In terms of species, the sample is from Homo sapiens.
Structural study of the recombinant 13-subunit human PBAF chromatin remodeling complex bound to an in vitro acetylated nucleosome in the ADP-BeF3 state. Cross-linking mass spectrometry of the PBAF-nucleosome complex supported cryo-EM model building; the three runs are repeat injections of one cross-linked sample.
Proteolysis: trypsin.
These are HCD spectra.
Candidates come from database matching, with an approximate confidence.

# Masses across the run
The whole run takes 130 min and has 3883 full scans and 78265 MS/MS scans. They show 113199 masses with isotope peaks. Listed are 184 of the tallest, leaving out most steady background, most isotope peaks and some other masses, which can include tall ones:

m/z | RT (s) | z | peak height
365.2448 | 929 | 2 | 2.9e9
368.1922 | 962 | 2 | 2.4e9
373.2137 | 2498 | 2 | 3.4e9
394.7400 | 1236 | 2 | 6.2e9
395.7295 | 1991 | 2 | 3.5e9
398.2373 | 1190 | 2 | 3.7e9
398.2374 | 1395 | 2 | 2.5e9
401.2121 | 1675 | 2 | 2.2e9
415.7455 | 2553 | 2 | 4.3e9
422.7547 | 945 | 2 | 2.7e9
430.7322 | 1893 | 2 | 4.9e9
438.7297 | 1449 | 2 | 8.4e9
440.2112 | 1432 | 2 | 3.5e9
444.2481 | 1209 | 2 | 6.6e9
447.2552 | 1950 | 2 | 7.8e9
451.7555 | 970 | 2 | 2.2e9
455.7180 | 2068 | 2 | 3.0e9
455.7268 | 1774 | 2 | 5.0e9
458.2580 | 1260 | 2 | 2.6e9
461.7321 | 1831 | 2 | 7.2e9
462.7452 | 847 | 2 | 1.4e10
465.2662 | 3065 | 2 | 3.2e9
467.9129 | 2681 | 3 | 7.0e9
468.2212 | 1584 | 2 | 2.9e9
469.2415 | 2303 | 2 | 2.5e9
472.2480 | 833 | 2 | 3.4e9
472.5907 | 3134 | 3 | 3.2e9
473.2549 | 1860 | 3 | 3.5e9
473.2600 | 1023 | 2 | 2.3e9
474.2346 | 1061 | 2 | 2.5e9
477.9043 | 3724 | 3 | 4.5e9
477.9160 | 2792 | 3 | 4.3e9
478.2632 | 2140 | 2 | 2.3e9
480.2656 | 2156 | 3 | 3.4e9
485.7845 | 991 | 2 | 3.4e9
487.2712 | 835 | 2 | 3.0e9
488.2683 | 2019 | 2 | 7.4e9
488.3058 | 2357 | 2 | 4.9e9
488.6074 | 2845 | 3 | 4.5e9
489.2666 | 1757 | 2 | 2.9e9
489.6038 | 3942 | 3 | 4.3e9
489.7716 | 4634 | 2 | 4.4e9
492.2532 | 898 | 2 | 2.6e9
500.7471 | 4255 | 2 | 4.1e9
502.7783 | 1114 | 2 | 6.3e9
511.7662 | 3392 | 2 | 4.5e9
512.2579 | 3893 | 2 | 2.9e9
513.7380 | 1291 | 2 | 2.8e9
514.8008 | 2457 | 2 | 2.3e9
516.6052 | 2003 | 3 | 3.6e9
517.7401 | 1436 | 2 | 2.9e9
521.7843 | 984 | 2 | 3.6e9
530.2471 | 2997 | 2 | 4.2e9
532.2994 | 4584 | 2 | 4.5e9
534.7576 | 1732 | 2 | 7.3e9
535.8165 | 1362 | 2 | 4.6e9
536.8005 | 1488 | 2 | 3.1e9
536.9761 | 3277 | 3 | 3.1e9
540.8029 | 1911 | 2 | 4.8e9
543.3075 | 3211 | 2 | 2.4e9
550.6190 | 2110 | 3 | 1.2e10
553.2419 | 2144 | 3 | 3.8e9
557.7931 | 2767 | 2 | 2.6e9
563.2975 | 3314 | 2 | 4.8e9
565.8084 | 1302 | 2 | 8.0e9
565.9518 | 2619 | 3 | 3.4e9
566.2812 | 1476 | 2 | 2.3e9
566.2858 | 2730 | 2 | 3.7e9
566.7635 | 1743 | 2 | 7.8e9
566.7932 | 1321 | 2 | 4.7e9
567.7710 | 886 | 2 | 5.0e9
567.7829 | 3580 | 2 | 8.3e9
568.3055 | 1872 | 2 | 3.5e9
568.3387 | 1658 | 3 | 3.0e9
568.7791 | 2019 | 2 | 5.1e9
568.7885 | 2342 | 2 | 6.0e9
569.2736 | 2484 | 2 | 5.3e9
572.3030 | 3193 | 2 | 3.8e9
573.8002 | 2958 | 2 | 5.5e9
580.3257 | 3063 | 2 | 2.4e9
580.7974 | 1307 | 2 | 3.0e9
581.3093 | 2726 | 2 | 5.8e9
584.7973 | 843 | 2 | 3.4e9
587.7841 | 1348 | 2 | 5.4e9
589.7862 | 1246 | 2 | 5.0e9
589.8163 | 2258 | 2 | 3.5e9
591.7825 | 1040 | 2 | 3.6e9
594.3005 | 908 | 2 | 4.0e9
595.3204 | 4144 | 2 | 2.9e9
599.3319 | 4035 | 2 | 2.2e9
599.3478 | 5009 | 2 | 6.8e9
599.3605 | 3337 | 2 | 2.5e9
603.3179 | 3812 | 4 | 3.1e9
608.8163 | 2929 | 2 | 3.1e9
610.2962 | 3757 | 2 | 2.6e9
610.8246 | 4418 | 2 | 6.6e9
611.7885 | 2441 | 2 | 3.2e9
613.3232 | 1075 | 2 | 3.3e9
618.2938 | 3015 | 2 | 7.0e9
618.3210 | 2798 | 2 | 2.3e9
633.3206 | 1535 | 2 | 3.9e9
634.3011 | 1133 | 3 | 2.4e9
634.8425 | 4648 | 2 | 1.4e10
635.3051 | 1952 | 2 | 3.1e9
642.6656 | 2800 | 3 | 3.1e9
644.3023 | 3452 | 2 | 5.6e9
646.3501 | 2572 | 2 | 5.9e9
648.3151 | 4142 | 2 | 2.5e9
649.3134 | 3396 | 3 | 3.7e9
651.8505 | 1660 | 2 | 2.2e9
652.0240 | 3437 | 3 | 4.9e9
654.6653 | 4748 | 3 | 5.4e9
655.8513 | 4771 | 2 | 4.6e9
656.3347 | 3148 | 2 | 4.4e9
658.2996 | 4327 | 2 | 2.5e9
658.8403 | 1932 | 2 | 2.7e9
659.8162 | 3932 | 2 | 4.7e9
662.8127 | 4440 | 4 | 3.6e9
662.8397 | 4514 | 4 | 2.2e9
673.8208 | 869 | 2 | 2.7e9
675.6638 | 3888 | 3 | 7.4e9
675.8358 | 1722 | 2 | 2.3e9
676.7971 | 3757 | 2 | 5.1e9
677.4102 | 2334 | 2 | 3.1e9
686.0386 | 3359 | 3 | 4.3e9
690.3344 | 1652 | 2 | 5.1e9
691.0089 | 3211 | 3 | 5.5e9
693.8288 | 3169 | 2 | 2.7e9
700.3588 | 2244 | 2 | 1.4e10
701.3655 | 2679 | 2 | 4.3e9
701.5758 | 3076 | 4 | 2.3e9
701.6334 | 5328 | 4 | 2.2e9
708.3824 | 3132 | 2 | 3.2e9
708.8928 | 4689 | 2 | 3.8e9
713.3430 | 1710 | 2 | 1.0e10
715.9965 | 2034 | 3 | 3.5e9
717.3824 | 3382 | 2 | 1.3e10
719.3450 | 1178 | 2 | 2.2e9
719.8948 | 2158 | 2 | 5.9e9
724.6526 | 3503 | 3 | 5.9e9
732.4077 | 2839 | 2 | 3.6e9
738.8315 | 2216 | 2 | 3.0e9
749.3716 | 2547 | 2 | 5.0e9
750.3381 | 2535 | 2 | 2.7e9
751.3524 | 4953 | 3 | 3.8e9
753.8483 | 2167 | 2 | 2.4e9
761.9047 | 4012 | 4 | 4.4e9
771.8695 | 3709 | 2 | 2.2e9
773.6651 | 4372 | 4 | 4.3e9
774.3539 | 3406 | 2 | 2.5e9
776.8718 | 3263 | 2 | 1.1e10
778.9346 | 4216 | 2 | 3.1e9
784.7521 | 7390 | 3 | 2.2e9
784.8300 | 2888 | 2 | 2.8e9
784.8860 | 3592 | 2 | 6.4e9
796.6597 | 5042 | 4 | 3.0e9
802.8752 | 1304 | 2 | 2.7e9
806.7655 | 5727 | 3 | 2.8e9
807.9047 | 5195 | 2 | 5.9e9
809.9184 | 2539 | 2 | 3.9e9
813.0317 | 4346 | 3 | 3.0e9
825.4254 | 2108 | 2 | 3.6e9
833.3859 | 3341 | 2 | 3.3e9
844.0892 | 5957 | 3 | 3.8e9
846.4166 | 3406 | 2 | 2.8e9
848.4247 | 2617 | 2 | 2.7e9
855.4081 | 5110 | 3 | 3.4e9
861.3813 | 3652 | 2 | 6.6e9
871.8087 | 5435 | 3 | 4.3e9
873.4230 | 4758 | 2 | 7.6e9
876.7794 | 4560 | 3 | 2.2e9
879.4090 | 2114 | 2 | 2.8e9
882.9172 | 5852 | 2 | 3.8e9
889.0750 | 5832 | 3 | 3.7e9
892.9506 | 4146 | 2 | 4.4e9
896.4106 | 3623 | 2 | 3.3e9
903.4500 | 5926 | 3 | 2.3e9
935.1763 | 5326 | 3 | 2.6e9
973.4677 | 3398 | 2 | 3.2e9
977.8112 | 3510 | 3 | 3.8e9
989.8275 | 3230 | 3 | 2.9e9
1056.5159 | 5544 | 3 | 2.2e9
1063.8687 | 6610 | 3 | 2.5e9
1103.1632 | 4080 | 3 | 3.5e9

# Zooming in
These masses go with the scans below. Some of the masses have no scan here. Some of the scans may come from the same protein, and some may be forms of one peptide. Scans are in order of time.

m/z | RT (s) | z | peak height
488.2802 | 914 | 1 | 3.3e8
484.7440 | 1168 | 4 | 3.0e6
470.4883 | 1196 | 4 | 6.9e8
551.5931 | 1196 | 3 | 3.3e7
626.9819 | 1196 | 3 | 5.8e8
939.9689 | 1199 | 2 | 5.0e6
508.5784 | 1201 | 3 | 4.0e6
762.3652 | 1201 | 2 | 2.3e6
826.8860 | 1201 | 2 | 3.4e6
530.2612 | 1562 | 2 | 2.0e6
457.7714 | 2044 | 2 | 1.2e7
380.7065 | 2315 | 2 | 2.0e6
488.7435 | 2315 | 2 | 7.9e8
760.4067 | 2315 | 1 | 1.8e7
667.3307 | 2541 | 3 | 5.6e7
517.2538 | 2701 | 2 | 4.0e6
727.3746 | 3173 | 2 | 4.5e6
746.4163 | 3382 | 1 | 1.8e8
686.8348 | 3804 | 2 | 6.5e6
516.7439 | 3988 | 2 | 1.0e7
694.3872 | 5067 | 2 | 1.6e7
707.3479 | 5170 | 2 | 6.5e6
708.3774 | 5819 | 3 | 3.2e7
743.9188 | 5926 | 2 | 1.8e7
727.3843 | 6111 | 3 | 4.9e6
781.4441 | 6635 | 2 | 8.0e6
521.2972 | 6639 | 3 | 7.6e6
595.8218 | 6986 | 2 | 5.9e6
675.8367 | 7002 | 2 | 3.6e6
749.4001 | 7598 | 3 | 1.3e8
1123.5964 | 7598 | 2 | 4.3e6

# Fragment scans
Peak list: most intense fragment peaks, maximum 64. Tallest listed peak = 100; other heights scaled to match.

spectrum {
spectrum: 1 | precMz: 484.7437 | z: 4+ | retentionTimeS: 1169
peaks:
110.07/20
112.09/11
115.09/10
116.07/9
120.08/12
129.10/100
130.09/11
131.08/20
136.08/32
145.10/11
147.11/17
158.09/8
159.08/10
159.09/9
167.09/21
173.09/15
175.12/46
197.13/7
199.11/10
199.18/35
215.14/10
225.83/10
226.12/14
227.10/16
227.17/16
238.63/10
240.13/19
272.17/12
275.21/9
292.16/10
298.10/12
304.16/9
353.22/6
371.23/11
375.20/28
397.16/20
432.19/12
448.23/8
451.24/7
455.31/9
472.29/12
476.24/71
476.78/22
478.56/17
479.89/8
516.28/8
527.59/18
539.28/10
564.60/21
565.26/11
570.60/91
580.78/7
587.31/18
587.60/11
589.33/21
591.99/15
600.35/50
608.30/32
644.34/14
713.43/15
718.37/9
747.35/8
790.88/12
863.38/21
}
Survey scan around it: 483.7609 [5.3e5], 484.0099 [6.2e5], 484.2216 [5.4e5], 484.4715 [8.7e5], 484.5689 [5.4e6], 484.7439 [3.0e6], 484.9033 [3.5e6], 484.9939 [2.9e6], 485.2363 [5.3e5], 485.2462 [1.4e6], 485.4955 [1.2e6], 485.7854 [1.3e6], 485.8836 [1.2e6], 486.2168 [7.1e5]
Plausible peptides:
1) LLETTDRPDGH(+57.02)QNNLR (35%)
Ions assigned: H immonium = 110.07, R-NH3 immonium = 112.09, y1-NH3 = 158.09, y1 = 175.12, a2 = 199.18, b2 = 227.17, y7²⁺ = 448.23, y4 = 516.28, y13³⁺ = 527.59, y14³⁺ = 570.60, y15³⁺ = 608.30, y5 = 644.34, y13²⁺ = 790.88

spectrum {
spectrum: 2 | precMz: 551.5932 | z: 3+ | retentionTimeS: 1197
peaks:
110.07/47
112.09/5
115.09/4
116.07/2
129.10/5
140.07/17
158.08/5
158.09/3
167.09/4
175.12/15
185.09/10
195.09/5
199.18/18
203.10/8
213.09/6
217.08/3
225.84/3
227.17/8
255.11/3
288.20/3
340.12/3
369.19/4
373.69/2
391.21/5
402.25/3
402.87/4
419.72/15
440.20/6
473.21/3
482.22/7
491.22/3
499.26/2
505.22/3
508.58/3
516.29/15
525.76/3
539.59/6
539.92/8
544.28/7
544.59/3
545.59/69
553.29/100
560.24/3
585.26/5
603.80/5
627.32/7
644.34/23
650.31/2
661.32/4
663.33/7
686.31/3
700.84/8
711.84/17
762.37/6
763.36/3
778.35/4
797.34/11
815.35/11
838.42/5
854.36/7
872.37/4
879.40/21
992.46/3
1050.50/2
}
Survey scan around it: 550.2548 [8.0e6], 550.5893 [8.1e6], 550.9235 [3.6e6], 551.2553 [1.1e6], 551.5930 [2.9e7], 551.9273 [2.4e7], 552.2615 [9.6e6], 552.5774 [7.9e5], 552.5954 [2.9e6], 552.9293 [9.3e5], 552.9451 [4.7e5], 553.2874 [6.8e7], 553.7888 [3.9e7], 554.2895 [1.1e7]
Plausible peptides:
1) ETTDRPDGHQNNLR (99%)
Ions assigned: H immonium = 110.07, R-NH3 immonium = 112.09, y1-NH3 = 158.09, y1 = 175.12, int. GH = 195.09, a2 = 203.10, b2-H2O = 213.09, int. TD = 217.08, y2 = 288.20, int. DRP = 369.19, y6²⁺ = 391.21, y3 = 402.25, y7²⁺ = 419.72, y4-NH3 = 499.26, b9²⁺ = 505.22, y13³⁺ = 508.58, y4 = 516.29, y9²⁺ = 525.76, precursor-H2O³⁺ = 545.59, b10-H2O²⁺ = 560.24, b5-H2O = 585.26, y10²⁺ = 603.80, y5-NH3 = 627.32, y5 = 644.34, y11²⁺ = 661.32, y12²⁺ = 711.84, y13²⁺ = 762.37, b7-H2O = 797.34, b7 = 815.35, y7 = 838.42, b8-H2O = 854.36, b8 = 872.37, y9 = 1050.50

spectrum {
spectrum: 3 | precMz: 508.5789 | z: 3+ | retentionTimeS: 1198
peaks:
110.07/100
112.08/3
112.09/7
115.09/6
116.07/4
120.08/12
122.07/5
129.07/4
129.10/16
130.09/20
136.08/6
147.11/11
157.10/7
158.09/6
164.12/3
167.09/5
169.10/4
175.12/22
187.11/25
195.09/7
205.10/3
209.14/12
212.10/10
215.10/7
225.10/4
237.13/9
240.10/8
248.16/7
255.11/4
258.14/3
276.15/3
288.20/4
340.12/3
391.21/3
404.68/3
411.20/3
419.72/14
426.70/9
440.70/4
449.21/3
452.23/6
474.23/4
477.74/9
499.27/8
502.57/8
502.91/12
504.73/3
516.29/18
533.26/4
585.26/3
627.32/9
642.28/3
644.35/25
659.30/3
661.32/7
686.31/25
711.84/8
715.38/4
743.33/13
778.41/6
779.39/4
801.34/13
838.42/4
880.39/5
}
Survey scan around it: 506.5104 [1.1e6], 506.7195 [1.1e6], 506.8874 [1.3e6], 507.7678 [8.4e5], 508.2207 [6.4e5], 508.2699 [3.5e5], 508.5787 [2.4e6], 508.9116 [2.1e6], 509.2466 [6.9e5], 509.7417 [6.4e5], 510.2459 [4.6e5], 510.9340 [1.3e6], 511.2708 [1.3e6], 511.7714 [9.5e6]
Compared with scan 2, this peptide measures about 129.04 Da lighter. Shared peaks include scan 2's y2, y4, y5, y6²⁺, y7, y7²⁺, y11²⁺ and y12²⁺. Shifted by that mass, divided by the ion's charge: that scan's b7 to 686.31 (b6 here), b8 to 743.33 (b7 here), b9²⁺ to 440.70 (b8²⁺ here).
Plausible peptides:
1) TTDRPDGHQNNLR (99%)
Ions assigned: H immonium = 110.07, R-NH3 immonium = 112.09, y1-NH3 = 158.09, int. GH-CO = 167.09, y1 = 175.12, int. GH = 195.09, y2 = 288.20, y6²⁺ = 391.21, y7-NH3²⁺ = 411.20, y7²⁺ = 419.72, b8²⁺ = 440.70, b4 = 474.23, precursor-H2O³⁺ = 502.57, precursor-NH3³⁺ = 502.91, b9²⁺ = 504.73, y4 = 516.29, y5-NH3 = 627.32, y5 = 644.35, y11²⁺ = 661.32, b6 = 686.31, y12²⁺ = 711.84, b7 = 743.33, y7 = 838.42, b8 = 880.39

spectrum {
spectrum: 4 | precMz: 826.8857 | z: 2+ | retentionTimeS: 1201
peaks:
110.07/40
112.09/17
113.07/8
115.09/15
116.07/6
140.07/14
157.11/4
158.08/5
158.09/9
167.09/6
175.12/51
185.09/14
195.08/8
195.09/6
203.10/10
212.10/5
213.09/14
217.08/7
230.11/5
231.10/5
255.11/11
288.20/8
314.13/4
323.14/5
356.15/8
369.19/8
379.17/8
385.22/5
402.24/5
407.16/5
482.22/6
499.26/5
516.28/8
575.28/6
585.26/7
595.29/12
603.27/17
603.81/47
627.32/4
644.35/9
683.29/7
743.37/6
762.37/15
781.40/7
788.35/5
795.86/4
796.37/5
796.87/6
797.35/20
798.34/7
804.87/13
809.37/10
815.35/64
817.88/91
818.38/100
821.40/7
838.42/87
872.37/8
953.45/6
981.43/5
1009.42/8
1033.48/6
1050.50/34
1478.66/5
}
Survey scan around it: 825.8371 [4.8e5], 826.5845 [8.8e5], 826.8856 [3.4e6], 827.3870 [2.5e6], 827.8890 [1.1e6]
The same neutral mass as scan 2, at another charge and at about the same time. Shared peaks include that scan's y2, y3, y4, y5, y7, y9, y10²⁺ and y13²⁺.
Plausible peptides:
1) ETTDRPDGHQNNLR (99%)
Ions assigned: H immonium = 110.07, R-NH3 immonium = 112.09, y1-H2O = 157.11, y1-NH3 = 158.09, int. GH-CO = 167.09, y1 = 175.12, int. GH = 195.09, a2 = 203.10, b2-H2O = 213.09, int. TD = 217.08, b2 = 231.10, y2 = 288.20, b3-H2O = 314.13, int. GHQ = 323.14, int. DRP = 369.19, y3-NH3 = 385.22, y3 = 402.24, int. PDGH = 407.16, y4-NH3 = 499.26, y4 = 516.28, a5 = 575.28, b5-H2O = 585.26, y10-NH3²⁺ = 595.29, b5 = 603.27, y10²⁺ = 603.81, y5-NH3 = 627.32, y5 = 644.35, b12²⁺ = 683.29, y13²⁺ = 762.37, y6 = 781.40, b7 = 815.35, precursor-H2O²⁺ = 817.88, precursor-NH3²⁺ = 818.38, y7-NH3 = 821.40, y7 = 838.42, b8 = 872.37, y8 = 953.45, b9 = 1009.42, y9-NH3 = 1033.48, y9 = 1050.50, b13 = 1478.66

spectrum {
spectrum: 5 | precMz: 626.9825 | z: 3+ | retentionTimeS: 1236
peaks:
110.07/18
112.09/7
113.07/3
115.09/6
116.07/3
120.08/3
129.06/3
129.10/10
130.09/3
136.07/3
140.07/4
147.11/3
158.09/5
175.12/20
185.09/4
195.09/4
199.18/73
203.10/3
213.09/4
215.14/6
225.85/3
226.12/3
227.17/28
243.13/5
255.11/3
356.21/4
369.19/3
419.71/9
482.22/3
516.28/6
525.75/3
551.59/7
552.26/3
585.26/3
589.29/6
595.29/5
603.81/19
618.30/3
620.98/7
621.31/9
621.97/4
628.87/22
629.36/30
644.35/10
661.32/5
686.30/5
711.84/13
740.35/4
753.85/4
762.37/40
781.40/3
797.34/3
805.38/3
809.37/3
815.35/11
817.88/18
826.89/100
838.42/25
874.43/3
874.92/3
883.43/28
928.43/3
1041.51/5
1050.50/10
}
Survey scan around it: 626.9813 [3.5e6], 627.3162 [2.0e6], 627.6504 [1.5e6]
Against scan 2, the neutral mass is about 226.17 Da heavier. The two peak together, so the shorter may have broken off the longer in the ion source. Recurring here: that scan's y7, y7²⁺, y9, y9²⁺, y10²⁺, y11²⁺, y12²⁺ and y13²⁺. Shifted by that mass, divided by the ion's charge: that scan's b7 to 1041.51 (b9 here), b9²⁺ to 618.30 (b11²⁺ here).
Plausible peptides:
1) LLETTDRPDGHQNNLR (99%)
Ions assigned: H immonium = 110.07, R-NH3 immonium = 112.09, y1-NH3 = 158.09, y1 = 175.12, int. GH = 195.09, a2 = 199.18, int. TT = 203.10, int. PD = 213.09, int. LE-CO = 215.14, b2 = 227.17, int. LE = 243.13, b3 = 356.21, int. DRP = 369.19, y7²⁺ = 419.71, y4 = 516.28, y9²⁺ = 525.75, y14³⁺ = 551.59, y15³⁺ = 589.29, y10-NH3²⁺ = 595.29, y10²⁺ = 603.81, b11²⁺ = 618.30, precursor-H2O³⁺ = 620.98, precursor-NH3³⁺ = 621.31, y5 = 644.35, y11²⁺ = 661.32, y12²⁺ = 711.84, y13-NH3²⁺ = 753.85, y13²⁺ = 762.37, y6 = 781.40, y14-H2O²⁺ = 817.88, y14²⁺ = 826.89, y7 = 838.42, y15-H2O²⁺ = 874.43, y15-NH3²⁺ = 874.92, y15²⁺ = 883.43, b9 = 1041.51, y9 = 1050.50

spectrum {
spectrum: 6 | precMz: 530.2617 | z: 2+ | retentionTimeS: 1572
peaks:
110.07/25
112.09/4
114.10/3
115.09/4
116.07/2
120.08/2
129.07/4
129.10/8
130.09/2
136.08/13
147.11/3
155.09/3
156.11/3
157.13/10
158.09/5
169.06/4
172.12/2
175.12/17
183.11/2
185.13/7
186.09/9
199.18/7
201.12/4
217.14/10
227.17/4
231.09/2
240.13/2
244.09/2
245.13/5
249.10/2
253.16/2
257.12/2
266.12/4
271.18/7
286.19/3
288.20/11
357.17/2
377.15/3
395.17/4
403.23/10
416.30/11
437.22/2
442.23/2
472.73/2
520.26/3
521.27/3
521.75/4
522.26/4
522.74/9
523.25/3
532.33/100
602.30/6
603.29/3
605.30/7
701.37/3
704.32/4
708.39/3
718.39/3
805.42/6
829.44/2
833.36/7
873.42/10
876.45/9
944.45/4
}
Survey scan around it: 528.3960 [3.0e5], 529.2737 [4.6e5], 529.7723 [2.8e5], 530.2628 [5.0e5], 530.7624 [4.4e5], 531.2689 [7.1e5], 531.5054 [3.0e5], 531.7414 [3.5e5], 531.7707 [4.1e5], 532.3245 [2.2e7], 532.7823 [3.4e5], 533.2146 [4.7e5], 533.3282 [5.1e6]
Plausible peptides: not identified

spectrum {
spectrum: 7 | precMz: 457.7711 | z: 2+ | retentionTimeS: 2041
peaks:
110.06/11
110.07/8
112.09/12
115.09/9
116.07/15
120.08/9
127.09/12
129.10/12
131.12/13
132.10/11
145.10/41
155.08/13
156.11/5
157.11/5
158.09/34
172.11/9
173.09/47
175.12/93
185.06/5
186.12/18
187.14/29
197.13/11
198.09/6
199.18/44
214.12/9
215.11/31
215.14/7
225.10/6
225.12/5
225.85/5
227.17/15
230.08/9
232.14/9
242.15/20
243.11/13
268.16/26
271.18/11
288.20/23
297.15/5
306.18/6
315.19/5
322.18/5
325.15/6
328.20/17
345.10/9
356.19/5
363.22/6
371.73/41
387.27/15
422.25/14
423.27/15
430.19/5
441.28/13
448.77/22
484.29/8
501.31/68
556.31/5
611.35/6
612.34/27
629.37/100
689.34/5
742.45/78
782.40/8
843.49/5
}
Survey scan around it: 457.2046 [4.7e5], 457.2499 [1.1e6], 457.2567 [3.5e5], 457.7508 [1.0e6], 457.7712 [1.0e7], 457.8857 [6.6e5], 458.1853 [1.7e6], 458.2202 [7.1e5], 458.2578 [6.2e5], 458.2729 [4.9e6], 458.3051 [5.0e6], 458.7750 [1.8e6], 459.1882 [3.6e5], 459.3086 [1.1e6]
Plausible peptides:
1) ATLQNVLR (99%)
Ions assigned: R-NH3 immonium = 112.09, a2 = 145.10, b2-H2O = 155.08, y1-H2O = 157.11, y1-NH3 = 158.09, b2 = 173.09, y1 = 175.12, int. NV-CO = 186.12, int. TL-CO = 187.14, int. TL-H2O = 197.13, int. NV = 214.12, int. QN-CO = 215.11, int. TL = 215.14, int. LQ = 242.15, int. QN = 243.11, b3-H2O = 268.16, y2-NH3 = 271.18, y2 = 288.20, y5²⁺ = 315.19, int. LQN = 356.19, y6-NH3²⁺ = 363.22, y6²⁺ = 371.73, y3 = 387.27, y7²⁺ = 422.25, precursor-H2O²⁺ = 448.77, y4-NH3 = 484.29, y4 = 501.31, y5-NH3 = 612.34, y5 = 629.37, y6 = 742.45, y7 = 843.49

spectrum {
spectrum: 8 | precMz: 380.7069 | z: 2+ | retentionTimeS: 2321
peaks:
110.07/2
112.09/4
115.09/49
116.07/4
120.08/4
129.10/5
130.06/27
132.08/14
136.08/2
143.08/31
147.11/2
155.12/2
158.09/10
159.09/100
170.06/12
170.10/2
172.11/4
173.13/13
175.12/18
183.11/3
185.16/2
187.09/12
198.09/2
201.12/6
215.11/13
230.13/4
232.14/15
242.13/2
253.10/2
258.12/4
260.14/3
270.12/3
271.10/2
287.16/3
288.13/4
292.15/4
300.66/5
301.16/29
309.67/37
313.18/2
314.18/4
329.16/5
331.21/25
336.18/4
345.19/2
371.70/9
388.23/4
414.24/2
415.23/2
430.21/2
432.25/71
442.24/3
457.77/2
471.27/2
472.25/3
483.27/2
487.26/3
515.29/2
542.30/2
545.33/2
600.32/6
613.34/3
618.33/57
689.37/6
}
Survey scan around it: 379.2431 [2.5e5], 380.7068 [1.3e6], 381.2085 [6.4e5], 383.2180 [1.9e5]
Plausible peptides:
1) AAWTVGR (99%)
Ions assigned: R-NH3 immonium = 112.09, a2 = 115.09, b2 = 143.08, y1-NH3 = 158.09, W immonium = 159.09, int. TV-CO = 173.13, y1 = 175.12, int. TV-H2O = 183.11, int. TV = 201.12, y2-NH3 = 215.11, int. AW-CO = 230.13, y2 = 232.14, int. AW = 258.12, int. WT-CO = 260.14, int. WT-H2O = 270.12, int. WT = 288.13, y5-H2O²⁺ = 300.66, y5-NH3²⁺ = 301.16, y5²⁺ = 309.67, y3-NH3 = 314.18, b3 = 329.16, y3 = 331.21, y6-H2O²⁺ = 336.18, y6²⁺ = 345.19, precursor-H2O²⁺ = 371.70, y4-H2O = 414.24, y4-NH3 = 415.23, b4 = 430.21, y4 = 432.25, y5-H2O = 600.32, y5 = 618.33, y6 = 689.37

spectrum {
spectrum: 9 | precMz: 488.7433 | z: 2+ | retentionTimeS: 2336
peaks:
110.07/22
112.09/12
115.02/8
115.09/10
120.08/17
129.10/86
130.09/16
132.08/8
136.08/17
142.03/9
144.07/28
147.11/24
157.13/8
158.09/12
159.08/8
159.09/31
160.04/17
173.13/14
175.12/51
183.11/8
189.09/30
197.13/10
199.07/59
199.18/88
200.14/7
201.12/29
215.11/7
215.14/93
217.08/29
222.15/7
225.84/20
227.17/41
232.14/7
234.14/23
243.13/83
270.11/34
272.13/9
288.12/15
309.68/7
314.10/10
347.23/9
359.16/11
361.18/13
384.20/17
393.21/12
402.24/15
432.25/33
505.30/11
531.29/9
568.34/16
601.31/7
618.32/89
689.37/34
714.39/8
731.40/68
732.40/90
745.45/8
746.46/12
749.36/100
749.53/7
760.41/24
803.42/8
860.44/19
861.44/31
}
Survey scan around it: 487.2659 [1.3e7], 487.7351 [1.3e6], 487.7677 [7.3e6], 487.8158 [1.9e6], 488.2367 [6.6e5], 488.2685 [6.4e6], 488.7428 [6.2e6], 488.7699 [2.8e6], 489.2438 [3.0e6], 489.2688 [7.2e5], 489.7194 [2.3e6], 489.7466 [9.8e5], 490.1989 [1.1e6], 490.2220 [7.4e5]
Against scan 8, this peptide measures about 216.07 Da heavier. The two peak together, so the shorter may have broken off the longer in the ion source. Recurring here: scan 8's y1, y2, y4 and y6. Shifted by that mass: that scan's b2 to 359.16 (b4 here).
Plausible peptides:
1) DTAAWTVGR (99%)
Ions assigned: R-NH3 immonium = 112.09, y1-NH3 = 158.09, W immonium = 159.09, y1 = 175.12, a2 = 189.09, b2-H2O = 199.07, y2-NH3 = 215.11, b2 = 217.08, y2 = 232.14, b3-H2O = 270.11, b3 = 288.12, b4 = 359.16, y4 = 432.25, y5-NH3 = 601.31, y6 = 689.37, y7 = 760.41, y8 = 861.44

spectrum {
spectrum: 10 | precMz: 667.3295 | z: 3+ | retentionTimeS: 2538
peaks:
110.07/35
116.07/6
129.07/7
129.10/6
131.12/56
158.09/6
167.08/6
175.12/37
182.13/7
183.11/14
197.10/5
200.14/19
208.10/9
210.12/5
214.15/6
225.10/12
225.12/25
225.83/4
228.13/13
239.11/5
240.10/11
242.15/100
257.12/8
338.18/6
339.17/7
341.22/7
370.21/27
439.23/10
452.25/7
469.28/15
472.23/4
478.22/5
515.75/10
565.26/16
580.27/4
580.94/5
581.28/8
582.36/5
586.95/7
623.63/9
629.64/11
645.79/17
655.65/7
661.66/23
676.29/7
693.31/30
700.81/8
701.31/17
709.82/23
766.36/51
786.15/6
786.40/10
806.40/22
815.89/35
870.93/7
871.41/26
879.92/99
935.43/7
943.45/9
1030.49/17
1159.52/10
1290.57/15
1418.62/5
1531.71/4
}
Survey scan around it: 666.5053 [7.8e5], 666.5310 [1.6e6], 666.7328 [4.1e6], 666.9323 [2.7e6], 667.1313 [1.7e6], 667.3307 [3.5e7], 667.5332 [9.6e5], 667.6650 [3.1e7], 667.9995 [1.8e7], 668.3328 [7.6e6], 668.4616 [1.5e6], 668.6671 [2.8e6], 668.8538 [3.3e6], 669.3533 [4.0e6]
Plausible peptides:
1) LQQVLQMESHIQSTSDR (99%)
Ions assigned: H immonium = 110.07, y1-NH3 = 158.09, y1 = 175.12, int. SH-CO = 197.10, int. QV-CO = 200.14, a2 = 214.15, int. SH = 225.10, b2-NH3 = 225.12, int. QV = 228.13, b2 = 242.15, int. QQ = 257.12, int. SHI = 338.18, int. QVL = 341.22, b3 = 370.21, b4-NH3 = 452.25, b4 = 469.28, y8²⁺ = 472.23, y4 = 478.22, y9²⁺ = 515.75, y5 = 565.26, y10²⁺ = 580.27, b5 = 582.36, y15³⁺ = 586.95, y16³⁺ = 629.64, y11²⁺ = 645.79, precursor-NH3³⁺ = 661.66, y6-NH3 = 676.29, y6 = 693.31, y12-H2O²⁺ = 700.81, y12-NH3²⁺ = 701.31, y12²⁺ = 709.82, y13²⁺ = 766.36, y7 = 806.40, y14²⁺ = 815.89, y15-NH3²⁺ = 871.41, y15²⁺ = 879.92, y16-NH3²⁺ = 935.43, y8 = 943.45, y9 = 1030.49, y10 = 1159.52, y11 = 1290.57, y12 = 1418.62, y13 = 1531.71

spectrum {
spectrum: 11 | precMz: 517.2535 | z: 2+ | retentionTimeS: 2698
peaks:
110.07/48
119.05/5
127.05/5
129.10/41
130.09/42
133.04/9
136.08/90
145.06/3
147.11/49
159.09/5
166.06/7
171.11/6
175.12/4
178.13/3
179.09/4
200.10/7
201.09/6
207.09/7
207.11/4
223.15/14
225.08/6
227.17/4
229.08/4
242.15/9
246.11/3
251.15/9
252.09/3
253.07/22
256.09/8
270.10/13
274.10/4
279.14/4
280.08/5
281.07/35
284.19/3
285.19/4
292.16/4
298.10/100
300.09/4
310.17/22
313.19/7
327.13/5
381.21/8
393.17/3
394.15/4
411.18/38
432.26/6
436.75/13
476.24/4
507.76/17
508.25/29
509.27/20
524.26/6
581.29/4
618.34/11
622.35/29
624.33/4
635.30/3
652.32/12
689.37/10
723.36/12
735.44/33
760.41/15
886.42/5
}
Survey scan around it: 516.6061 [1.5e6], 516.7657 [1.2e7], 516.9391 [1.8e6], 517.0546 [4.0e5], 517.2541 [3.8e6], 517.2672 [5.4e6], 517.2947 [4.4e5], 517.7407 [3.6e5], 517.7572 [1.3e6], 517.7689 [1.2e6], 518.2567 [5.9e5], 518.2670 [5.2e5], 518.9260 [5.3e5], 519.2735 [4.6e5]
Plausible peptides:
1) (+57.02)-DTAAWTVGR (25%)
2) D(+57.02)TAAWTVGR (10%)
Ions assigned (top candidate): a1 = 145.06, W immonium = 159.09, y1 = 175.12, a2 = 246.11, b2-H2O = 256.09, b2 = 274.10, b3-H2O = 327.13, y4 = 432.26, precursor-H2O²⁺ = 508.25, y5 = 618.34, y6 = 689.37, y7 = 760.41

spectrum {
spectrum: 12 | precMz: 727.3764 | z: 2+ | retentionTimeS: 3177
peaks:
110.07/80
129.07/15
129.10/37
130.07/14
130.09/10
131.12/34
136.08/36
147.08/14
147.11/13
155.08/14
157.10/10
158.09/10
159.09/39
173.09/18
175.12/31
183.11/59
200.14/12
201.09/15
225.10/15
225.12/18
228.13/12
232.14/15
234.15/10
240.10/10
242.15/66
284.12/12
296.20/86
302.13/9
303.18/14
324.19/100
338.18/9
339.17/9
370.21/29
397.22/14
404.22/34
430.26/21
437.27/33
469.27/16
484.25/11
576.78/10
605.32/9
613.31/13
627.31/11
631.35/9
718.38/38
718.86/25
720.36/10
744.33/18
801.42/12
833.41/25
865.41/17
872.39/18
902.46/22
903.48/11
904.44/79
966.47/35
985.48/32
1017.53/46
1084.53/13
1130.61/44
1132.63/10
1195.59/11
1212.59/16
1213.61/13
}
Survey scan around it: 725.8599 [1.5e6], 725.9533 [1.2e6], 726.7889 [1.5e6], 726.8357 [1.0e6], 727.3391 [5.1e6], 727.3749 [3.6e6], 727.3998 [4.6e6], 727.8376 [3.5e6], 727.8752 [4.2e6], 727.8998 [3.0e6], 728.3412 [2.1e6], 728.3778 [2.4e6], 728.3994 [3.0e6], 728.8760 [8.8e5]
Against scan 10, the neutral mass is about 546.23 Da lighter. Recurring here: that scan's b2, b3 and b4. Shifted by that mass: scan 10's y8 to 397.22 (y3 here), y9 to 484.25 (y4 here), y11 to 744.33 (y6 here), y12 to 872.39 (y7 here), y13 to 985.48 (y8 here).
Plausible peptides:
1) LQQVLQMESHIQ (99%)
Ions assigned: H immonium = 110.07, y1-H2O = 129.07, y1 = 147.08, b2-NH3 = 225.12, b2 = 242.15, int. SHI = 338.18, b3 = 370.21, y3 = 397.22, b4 = 469.27, y4 = 484.25, precursor-H2O²⁺ = 718.38, precursor-NH3²⁺ = 718.86, y6 = 744.33, y7 = 872.39, y8 = 985.48, y9 = 1084.53, y10-NH3 = 1195.59, y10 = 1212.59

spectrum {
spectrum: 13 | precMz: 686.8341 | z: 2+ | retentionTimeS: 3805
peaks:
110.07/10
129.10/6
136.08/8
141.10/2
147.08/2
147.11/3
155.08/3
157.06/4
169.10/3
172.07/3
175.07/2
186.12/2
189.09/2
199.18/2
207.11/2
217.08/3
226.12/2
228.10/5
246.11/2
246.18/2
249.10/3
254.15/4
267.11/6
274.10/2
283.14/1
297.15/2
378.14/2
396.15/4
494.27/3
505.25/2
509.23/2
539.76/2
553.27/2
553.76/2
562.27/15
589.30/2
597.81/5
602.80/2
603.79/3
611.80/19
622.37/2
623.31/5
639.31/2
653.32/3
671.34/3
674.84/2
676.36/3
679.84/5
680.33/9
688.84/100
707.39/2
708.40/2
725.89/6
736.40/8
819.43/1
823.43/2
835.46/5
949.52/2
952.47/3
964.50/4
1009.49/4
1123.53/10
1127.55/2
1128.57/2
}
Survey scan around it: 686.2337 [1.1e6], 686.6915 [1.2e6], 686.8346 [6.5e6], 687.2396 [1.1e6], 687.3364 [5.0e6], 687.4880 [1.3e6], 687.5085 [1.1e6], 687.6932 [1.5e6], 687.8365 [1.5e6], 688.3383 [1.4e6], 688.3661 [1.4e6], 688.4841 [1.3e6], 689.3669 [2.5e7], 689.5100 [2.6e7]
Plausible peptides:
1) SSAYESLM(+15.99)EIVK (90%)
Ions assigned: y1-H2O = 129.10, Y immonium = 136.08, a2 = 147.08, y1 = 147.11, b2-H2O = 157.06, b2 = 175.07, b3-H2O = 228.10, b3 = 246.11, y2 = 246.18, y7 = 835.46, y8 = 964.50, y9 = 1127.55

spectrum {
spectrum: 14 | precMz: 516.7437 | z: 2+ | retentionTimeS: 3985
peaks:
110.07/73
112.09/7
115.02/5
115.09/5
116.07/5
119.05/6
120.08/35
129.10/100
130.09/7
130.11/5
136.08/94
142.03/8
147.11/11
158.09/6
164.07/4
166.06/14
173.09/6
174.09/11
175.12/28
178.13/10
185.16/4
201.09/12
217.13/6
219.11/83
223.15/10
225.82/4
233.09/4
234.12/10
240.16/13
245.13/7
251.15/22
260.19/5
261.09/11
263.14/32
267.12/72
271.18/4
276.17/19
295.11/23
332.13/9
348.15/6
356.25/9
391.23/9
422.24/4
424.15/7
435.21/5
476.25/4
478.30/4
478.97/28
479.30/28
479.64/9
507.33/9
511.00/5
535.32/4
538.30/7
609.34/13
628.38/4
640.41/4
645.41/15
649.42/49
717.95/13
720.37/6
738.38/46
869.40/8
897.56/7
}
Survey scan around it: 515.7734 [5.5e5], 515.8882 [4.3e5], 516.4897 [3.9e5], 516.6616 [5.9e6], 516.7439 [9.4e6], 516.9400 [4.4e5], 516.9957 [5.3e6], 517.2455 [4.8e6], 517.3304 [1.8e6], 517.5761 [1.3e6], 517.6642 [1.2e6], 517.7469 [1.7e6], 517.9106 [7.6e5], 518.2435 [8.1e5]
Plausible peptides:
1) YMEAFKPF (99%)
Ions assigned: F immonium = 120.08, Y immonium = 136.08, y2-H2O = 245.13, y2 = 263.14, a2 = 267.12, b2 = 295.11, int. MEA = 332.13, int. EAF = 348.15, y3 = 391.23, b3 = 424.15, y7²⁺ = 435.21, int. EAFK = 476.25, y4 = 538.30, y5 = 609.34, y6-H2O = 720.37, y6 = 738.38

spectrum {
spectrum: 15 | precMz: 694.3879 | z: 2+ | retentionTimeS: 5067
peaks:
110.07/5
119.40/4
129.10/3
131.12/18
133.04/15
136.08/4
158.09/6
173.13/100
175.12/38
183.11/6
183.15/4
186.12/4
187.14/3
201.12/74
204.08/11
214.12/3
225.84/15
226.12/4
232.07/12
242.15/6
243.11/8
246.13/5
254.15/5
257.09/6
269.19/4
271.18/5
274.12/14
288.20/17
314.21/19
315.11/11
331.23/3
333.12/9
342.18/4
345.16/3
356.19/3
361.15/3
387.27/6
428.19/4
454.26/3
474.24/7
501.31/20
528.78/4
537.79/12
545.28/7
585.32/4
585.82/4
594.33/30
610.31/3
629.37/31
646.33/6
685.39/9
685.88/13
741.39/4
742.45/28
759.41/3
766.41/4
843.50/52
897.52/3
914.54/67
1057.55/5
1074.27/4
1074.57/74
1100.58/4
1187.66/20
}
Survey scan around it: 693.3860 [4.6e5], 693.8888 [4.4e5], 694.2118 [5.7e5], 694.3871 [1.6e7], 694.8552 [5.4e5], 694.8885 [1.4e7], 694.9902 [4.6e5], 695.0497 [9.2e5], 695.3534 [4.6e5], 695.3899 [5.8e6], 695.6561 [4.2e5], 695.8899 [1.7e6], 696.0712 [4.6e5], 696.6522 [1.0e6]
Relative to scan 7, the neutral mass is about 473.23 Da heavier. Shared peaks include that scan's y1, y2, y3, y4, y5, y6 and y7. Moved by the same mass: that scan's b2 to 646.33 (b6 here).
Plausible peptides:
1) SLLC(+57.02)ATLQNVLR (99%)
Ions assigned: C(cam) immonium = 133.04, y1-NH3 = 158.09, a2 = 173.13, y1 = 175.12, b2-H2O = 183.11, int. NV-CO = 186.12, b2 = 201.12, int. C(+57.02)A-CO = 204.08, int. NV = 214.12, int. C(+57.02)A = 232.07, int. LQ = 242.15, int. QN = 243.11, int. LC(+57.02)-CO = 246.13, y2-NH3 = 271.18, int. LC(+57.02) = 274.12, y2 = 288.20, b3 = 314.21, int. C(+57.02)AT-H2O = 315.11, int. C(+57.02)AT = 333.12, int. QNV = 342.18, int. LC(+57.02)A = 345.16, int. LQN = 356.19, y3 = 387.27, b4 = 474.24, y4 = 501.31, y9-H2O²⁺ = 528.78, y9²⁺ = 537.79, b5 = 545.28, y10-H2O²⁺ = 585.32, y10-NH3²⁺ = 585.82, y10²⁺ = 594.33, y5 = 629.37, b6 = 646.33, precursor-H2O²⁺ = 685.39, precursor-NH3²⁺ = 685.88, b7-H2O = 741.39, y6 = 742.45, b7 = 759.41, y7 = 843.50, y8-NH3 = 897.52, y8 = 914.54, y9-NH3 = 1057.55, y9 = 1074.57, b10 = 1100.58, y10 = 1187.66

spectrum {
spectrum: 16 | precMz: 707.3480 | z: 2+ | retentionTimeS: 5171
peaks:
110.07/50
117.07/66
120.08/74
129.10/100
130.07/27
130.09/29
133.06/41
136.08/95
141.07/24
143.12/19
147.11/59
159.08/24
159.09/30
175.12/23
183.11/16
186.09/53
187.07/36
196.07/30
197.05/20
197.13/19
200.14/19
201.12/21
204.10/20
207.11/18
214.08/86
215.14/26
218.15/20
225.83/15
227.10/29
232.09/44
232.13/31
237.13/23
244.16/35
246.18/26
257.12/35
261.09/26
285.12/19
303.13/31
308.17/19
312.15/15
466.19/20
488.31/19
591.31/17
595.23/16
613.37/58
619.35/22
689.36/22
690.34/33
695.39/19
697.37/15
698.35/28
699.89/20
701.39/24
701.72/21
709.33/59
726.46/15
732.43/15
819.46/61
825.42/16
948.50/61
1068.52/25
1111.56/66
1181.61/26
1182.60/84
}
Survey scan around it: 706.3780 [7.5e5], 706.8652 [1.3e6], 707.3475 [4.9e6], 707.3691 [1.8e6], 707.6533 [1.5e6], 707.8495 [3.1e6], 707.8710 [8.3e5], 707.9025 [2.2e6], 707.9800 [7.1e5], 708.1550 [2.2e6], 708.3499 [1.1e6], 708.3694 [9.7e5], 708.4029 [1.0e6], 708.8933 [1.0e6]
Plausible peptides:
1) (+57.02)-SSAYESLMEIVK (70%)
Ions assigned: a1 = 117.07, y1-H2O = 129.10, y1-NH3 = 130.09, Y immonium = 136.08, int. SA-H2O = 141.07, y1 = 147.11, int. SA = 159.08, int. SL-H2O = 183.11, int. SL = 201.12, a2 = 204.10, b2-H2O = 214.08, b2 = 232.09, y2 = 246.18, int. ME = 261.09, b3-H2O = 285.12, b3 = 303.13, b4 = 466.19, y4 = 488.31, b5 = 595.23, y5 = 619.35, precursor-H2O²⁺ = 698.35, y6 = 732.43, y7 = 819.46, y8 = 948.50, y9 = 1111.56, y10 = 1182.60

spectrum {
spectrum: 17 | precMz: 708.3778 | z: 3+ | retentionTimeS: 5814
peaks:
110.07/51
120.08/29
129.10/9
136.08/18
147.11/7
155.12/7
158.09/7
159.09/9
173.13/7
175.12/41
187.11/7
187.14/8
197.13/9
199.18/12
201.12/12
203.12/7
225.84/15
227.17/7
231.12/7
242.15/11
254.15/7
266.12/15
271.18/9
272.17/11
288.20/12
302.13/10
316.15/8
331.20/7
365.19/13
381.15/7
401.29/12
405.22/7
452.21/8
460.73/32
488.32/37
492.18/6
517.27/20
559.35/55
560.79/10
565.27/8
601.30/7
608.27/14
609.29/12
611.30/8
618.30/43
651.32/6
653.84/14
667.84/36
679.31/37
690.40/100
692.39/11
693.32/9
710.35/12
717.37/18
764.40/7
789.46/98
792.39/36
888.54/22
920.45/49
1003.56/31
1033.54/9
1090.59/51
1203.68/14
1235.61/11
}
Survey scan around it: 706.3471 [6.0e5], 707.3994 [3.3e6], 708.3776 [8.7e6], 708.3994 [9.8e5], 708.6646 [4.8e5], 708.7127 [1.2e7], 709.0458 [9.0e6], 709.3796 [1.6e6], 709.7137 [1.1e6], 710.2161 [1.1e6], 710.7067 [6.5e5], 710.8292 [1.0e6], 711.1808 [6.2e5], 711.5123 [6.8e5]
Plausible peptides:
1) VQHQDALQISDVVMASLLR (99%)
Ions assigned: H immonium = 110.07, y1-NH3 = 158.09, int. IS-CO = 173.13, y1 = 175.12, int. LL-CO = 199.18, int. IS = 201.12, int. VM-CO = 203.12, int. LL = 227.17, int. VM = 231.12, int. LQ = 242.15, int. QH = 266.12, y2-NH3 = 271.18, y2 = 288.20, int. ISD = 316.15, b3 = 365.19, int. HQD = 381.15, y3 = 401.29, b8²⁺ = 460.73, y4 = 488.32, b9²⁺ = 517.27, y5 = 559.35, b10²⁺ = 560.79, b5 = 608.27, b11-H2O²⁺ = 609.29, b11²⁺ = 618.30, a6 = 651.32, b12²⁺ = 667.84, b6 = 679.31, y6 = 690.40, b13²⁺ = 717.37, a7 = 764.40, y7 = 789.46, b7 = 792.39, y8 = 888.54, b8 = 920.45, y9 = 1003.56, b9 = 1033.54, y10 = 1090.59, y11 = 1203.68, b11 = 1235.61

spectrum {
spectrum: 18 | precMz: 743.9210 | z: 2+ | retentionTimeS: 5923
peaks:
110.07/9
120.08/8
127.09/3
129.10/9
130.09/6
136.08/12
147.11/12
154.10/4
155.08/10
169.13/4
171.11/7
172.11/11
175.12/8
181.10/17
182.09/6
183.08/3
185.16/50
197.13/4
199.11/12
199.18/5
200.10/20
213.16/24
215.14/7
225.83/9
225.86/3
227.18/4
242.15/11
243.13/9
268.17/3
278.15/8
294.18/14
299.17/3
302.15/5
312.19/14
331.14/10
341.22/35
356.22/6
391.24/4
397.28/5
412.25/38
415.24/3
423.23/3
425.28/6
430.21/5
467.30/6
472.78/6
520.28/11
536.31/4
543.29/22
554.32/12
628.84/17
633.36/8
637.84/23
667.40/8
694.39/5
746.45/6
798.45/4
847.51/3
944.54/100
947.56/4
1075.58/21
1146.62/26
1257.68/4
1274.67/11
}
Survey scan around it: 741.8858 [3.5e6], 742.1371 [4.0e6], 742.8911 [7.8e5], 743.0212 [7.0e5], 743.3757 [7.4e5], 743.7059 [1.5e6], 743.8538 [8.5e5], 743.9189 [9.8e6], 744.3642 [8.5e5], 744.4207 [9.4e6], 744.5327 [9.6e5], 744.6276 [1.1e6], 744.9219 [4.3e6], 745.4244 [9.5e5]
Plausible peptides:
1) VIQAMPTLIELMK (99%)
Ions assigned: y1-H2O = 129.10, y1-NH3 = 130.09, y1 = 147.11, int. PT-CO = 171.11, int. QA-CO = 172.11, int. PT-H2O = 181.10, a2 = 185.16, int. TL-H2O = 197.13, int. PT = 199.11, int. LI-CO = 199.18, int. QA = 200.10, b2 = 213.16, int. TL = 215.14, int. LI = 227.18, int. IQ = 242.15, int. IE = 243.13, y2 = 278.15, int. PTL-H2O = 294.18, int. PTL = 312.19, int. QAM = 331.14, b3 = 341.22, int. LIE = 356.22, y3 = 391.24, b4 = 412.25, y7-H2O²⁺ = 415.24, y8²⁺ = 472.78, y4 = 520.28, b5 = 543.29, int. PTLIE = 554.32, y11-H2O²⁺ = 628.84, y5 = 633.36, y11²⁺ = 637.84, int. PTLIEL = 667.40, y12²⁺ = 694.39, y6 = 746.45, y7 = 847.51, y8 = 944.54, y9 = 1075.58, y10 = 1146.62, y11 = 1274.67

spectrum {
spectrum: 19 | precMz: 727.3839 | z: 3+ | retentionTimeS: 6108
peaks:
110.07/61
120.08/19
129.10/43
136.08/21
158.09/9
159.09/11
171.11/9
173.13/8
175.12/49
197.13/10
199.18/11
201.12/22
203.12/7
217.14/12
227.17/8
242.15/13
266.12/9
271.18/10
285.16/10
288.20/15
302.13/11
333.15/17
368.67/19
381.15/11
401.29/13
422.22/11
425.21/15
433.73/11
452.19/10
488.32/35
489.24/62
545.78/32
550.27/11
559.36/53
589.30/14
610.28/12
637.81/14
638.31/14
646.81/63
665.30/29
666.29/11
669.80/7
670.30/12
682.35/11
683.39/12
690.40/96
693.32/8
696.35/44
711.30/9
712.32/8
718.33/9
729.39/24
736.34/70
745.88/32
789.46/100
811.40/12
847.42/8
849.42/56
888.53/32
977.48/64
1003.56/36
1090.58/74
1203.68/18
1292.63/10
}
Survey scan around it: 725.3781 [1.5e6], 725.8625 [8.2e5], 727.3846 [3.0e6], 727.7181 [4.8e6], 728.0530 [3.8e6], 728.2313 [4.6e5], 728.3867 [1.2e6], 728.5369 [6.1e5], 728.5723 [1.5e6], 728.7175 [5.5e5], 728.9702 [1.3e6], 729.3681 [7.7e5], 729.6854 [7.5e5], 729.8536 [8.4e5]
Compared with scan 17, the neutral mass is about 57.02 Da heavier. Recurring here: scan 17's y3, y4, y5, y6, y7, y8, y9 and y11. Moved by the same mass: scan 17's b3 to 422.22, b5 to 665.30, b6 to 736.34, b7 to 849.42, b8 to 977.48.
Plausible peptides:
1) (+57.02)-VQHQDALQISDVVMASLLR (65%)
2) VQH(+57.02)QDALQISDVVMASLLR (5%)
Ions assigned (top candidate): H immonium = 110.07, a1 = 129.10, y1-NH3 = 158.09, int. IS-CO = 173.13, y1 = 175.12, int. LL-CO = 199.18, int. IS = 201.12, int. LL = 227.17, int. LQ = 242.15, int. QH = 266.12, y2-NH3 = 271.18, b2 = 285.16, y2 = 288.20, int. SDV = 302.13, b5²⁺ = 333.15, b6²⁺ = 368.67, int. HQD = 381.15, y3 = 401.29, b3 = 422.22, b7²⁺ = 425.21, int. HQDA = 452.19, y4 = 488.32, b8²⁺ = 489.24, b9²⁺ = 545.78, b4 = 550.27, y5 = 559.36, b10²⁺ = 589.30, b11-H2O²⁺ = 637.81, b11-H2O²⁺ M+1 = 638.31, b11²⁺ = 646.81, b5 = 665.30, y6 = 690.40, b12²⁺ = 696.35, b6 = 736.34, b13²⁺ = 745.88, y7 = 789.46, b14²⁺ = 811.40, b7 = 849.42, y8 = 888.53, b8 = 977.48, y9 = 1003.56, y11 = 1203.68, b11 = 1292.63

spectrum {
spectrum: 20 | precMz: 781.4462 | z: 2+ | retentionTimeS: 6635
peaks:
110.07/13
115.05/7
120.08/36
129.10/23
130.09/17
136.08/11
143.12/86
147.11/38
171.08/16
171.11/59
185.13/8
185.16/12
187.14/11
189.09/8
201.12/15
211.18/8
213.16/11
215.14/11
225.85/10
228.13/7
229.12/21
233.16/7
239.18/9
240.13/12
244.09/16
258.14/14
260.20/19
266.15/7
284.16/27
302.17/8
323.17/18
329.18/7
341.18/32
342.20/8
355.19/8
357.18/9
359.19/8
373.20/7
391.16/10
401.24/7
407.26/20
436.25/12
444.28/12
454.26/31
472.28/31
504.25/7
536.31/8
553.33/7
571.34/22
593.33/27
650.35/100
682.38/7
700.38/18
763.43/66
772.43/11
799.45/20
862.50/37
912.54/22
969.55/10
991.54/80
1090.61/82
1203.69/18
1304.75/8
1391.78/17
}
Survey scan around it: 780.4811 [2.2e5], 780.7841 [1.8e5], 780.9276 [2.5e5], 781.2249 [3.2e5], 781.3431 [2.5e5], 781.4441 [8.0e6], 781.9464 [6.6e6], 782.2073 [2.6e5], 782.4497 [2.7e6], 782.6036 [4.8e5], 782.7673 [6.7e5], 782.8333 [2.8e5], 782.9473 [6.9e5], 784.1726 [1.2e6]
Plausible peptides:
1) AVSTLVEVLGGEFLK (90%)
Ions assigned: int. GG = 115.05, F immonium = 120.08, y1-H2O = 129.10, y1-NH3 = 130.09, a2 = 143.12, y1 = 147.11, int. ST-H2O = 171.08, b2 = 171.11, int. LV-CO = 185.16, int. TL-CO = 187.14, int. ST = 189.09, int. VE-CO = 201.12, int. LV = 213.16, int. TL = 215.14, int. LGG = 228.13, int. VE = 229.12, b3-H2O = 240.13, int. GGE = 244.09, b3 = 258.14, y2 = 260.20, int. STL-H2O = 284.16, int. STL = 302.17, b4-H2O = 341.18, int. LVE = 342.20, int. LGGE = 357.18, b4 = 359.19, int. GGEF = 391.16, int. VSTL = 401.24, y3 = 407.26, a5 = 444.28, b5-H2O = 454.26, b5 = 472.28, y4 = 536.31, b6-H2O = 553.33, b6 = 571.34, y5 = 593.33, y6 = 650.35, b7-H2O = 682.38, b7 = 700.38, y7 = 763.43, precursor-H2O²⁺ = 772.43, b8 = 799.45, y8 = 862.50, b9 = 912.54, b10 = 969.55, y9 = 991.54, y10 = 1090.61, y11 = 1203.69, y12 = 1304.75, y13 = 1391.78

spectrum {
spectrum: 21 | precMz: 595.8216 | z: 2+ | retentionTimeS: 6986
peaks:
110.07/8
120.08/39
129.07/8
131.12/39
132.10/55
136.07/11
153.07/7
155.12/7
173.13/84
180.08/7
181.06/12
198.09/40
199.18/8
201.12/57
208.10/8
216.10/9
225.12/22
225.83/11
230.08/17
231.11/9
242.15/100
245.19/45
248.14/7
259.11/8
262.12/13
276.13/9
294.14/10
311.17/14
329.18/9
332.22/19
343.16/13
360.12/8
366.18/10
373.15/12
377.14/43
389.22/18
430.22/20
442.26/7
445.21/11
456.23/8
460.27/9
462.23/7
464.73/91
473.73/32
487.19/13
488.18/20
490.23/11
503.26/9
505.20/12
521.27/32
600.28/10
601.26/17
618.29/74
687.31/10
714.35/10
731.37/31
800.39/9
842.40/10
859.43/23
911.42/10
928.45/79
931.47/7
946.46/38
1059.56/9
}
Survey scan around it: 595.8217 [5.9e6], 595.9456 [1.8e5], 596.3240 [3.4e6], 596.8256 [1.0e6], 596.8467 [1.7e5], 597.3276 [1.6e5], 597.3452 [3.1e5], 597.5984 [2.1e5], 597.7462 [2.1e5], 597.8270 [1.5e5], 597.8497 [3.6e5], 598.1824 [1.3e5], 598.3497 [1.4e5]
Plausible peptides:
1) IQFNDLQSLL (99%)
Ions assigned: F immonium = 120.08, y1 = 132.10, int. SL-CO = 173.13, int. QS-H2O = 198.09, int. SL = 201.12, int. QS = 216.10, b2-NH3 = 225.12, int. ND = 230.08, b2 = 242.15, y2 = 245.19, int. QF-CO = 248.14, int. FN = 262.12, int. QF = 276.13, int. LQS-H2O = 311.17, int. LQS = 329.18, y3 = 332.22, int. NDL = 343.16, int. FND = 377.14, b3 = 389.22, y4-H2O = 442.26, y4 = 460.27, int. FNDL = 490.23, b4 = 503.26, int. QFND = 505.20, b5-H2O = 600.28, b5-NH3 = 601.26, b5 = 618.29, b6-NH3 = 714.35, b6 = 731.37, b7-NH3 = 842.40, b7 = 859.43, b8-H2O = 928.45, b8 = 946.46

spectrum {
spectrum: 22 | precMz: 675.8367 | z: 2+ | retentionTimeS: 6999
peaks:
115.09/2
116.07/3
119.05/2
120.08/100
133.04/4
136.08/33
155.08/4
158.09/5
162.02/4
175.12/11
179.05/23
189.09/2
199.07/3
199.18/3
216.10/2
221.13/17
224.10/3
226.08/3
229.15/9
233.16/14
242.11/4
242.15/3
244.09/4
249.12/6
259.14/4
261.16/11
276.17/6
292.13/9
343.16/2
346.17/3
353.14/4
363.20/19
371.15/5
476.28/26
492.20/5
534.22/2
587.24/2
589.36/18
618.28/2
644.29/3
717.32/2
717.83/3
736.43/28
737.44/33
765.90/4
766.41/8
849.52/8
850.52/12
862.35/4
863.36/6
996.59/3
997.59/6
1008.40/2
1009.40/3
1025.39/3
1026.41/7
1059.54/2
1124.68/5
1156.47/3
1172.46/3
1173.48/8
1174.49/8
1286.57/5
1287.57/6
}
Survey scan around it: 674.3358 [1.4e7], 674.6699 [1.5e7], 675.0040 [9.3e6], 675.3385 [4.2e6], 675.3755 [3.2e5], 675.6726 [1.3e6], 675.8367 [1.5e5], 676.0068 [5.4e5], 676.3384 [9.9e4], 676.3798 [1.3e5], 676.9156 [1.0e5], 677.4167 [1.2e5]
Relative to scan 21, this peptide measures about 160.03 Da heavier. Shared peaks include that scan's b2 and b5. Shifted by that mass: that scan's y1 to 292.13 (y2 here).
Plausible peptides:
1) IQFNDLQSLLC(+57.02) (55%)
Ions assigned: F immonium = 120.08, C(cam) immonium = 133.04, y1 = 179.05, b2 = 242.15, y2 = 292.13, int. NDL = 343.16, b5 = 618.28, b9 = 1059.54

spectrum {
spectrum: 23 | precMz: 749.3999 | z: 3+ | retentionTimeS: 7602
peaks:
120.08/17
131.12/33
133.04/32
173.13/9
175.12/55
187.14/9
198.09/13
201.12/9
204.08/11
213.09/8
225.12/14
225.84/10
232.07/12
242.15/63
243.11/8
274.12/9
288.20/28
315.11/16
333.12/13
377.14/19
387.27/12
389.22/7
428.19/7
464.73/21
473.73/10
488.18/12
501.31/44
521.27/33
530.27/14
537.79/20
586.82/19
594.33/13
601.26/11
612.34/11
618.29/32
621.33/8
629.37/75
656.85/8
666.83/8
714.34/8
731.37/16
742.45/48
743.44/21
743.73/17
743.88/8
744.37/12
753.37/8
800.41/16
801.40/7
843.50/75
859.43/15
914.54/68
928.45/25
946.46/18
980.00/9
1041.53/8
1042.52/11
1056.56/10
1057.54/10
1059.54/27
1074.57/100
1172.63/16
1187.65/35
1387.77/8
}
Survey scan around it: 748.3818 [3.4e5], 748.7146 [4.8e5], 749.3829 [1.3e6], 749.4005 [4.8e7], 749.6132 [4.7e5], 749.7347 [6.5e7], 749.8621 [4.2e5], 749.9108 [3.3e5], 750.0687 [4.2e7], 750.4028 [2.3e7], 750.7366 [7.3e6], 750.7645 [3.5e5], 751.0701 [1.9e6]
Compared with scan 15, the neutral mass is about 858.42 Da heavier. The peaks in common include scan 15's y5, y6, y7, y8, y9, y9²⁺, y10 and y10²⁺. Shifted by that mass: scan 15's b2 to 1059.54 (b9 here), b3 to 1172.63 (b10 here).
Plausible peptides:
1) IQFNDLQSLLC(+57.02)ATLQNVLR (99%)
Ions assigned: F immonium = 120.08, C(cam) immonium = 133.04, int. SL-CO = 173.13, y1 = 175.12, int. SL = 201.12, int. C(+57.02)A-CO = 204.08, b2-NH3 = 225.12, int. C(+57.02)A = 232.07, b2 = 242.15, int. QN = 243.11, int. LC(+57.02) = 274.12, y2 = 288.20, int. C(+57.02)AT-H2O = 315.11, int. C(+57.02)AT = 333.12, int. FND = 377.14, y3 = 387.27, b3 = 389.22, y4 = 501.31, y9²⁺ = 537.79, y10²⁺ = 594.33, b5-NH3 = 601.26, y5-NH3 = 612.34, b5 = 618.29, y5 = 629.37, b6-NH3 = 714.34, b6 = 731.37, y6 = 742.45, precursor-NH3³⁺ = 743.73, y7 = 843.50, b7 = 859.43, y8 = 914.54, b8-H2O = 928.45, b8 = 946.46, b9-H2O = 1041.53, b9-NH3 = 1042.52, y9-H2O = 1056.56, y9-NH3 = 1057.54, b9 = 1059.54, y9 = 1074.57, b10 = 1172.63, y10 = 1187.65, y12 = 1387.77

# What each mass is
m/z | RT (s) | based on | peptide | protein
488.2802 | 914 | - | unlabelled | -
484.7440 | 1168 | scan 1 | LLETTDRPDGH(+57.02)QNNLR (only a guess) | KPNB1, if the peptide is right
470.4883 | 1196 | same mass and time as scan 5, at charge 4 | LLETTDRPDGHQNNLR | KPNB1
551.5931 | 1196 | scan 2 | ETTDRPDGHQNNLR | KPNB1
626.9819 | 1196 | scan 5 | LLETTDRPDGHQNNLR | KPNB1
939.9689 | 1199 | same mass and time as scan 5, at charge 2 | LLETTDRPDGHQNNLR | KPNB1
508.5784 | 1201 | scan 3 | TTDRPDGHQNNLR | KPNB1
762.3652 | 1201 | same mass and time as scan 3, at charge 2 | TTDRPDGHQNNLR | KPNB1
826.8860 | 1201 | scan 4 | ETTDRPDGHQNNLR | KPNB1
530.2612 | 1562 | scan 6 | unlabelled | -
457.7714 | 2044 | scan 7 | ATLQNVLR | KPNB1
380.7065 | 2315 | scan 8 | AAWTVGR | KPNB1
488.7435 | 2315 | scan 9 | DTAAWTVGR | KPNB1
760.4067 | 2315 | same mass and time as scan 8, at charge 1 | AAWTVGR | KPNB1
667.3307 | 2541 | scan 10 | LQQVLQMESHIQSTSDR | KPNB1
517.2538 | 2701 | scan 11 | (+57.02)-DTAAWTVGR (only a guess) | KPNB1, if the peptide is right
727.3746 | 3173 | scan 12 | LQQVLQMESHIQ | KPNB1
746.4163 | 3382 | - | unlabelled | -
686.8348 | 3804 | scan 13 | SSAYESLM(+15.99)EIVK | KPNB1
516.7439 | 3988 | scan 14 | YMEAFKPF | KPNB1
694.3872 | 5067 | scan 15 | SLLC(+57.02)ATLQNVLR | KPNB1
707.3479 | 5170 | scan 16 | (+57.02)-SSAYESLMEIVK (uncertain) | KPNB1, if the peptide is right
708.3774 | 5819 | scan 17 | VQHQDALQISDVVMASLLR | KPNB1
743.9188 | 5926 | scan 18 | VIQAMPTLIELMK | KPNB1
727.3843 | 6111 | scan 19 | (+57.02)-VQHQDALQISDVVMASLLR (uncertain) | KPNB1, if the peptide is right
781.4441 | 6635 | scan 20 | AVSTLVEVLGGEFLK | KPNB1
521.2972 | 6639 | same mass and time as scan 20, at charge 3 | AVSTLVEVLGGEFLK | KPNB1
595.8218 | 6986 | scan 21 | IQFNDLQSLL | KPNB1
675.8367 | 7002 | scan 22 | IQFNDLQSLLC(+57.02) (uncertain) | KPNB1, if the peptide is right
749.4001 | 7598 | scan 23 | IQFNDLQSLLC(+57.02)ATLQNVLR | KPNB1
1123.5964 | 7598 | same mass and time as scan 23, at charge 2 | IQFNDLQSLLC(+57.02)ATLQNVLR | KPNB1

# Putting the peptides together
- Scans 2, 3, 4, 5, 7, 8, 9, 10, 12, 13, 14, 15, 17, 18, 20, 21 and 23: 16 peptides of Importin subunit beta-1 (KPNB1, Q14974). These scans cover residues 406-418, 426-434, 510-537, 558-593, 595-613 and 631-653 of its 876 residues. Scans 1, 11, 16, 19 and 22 may belong here too.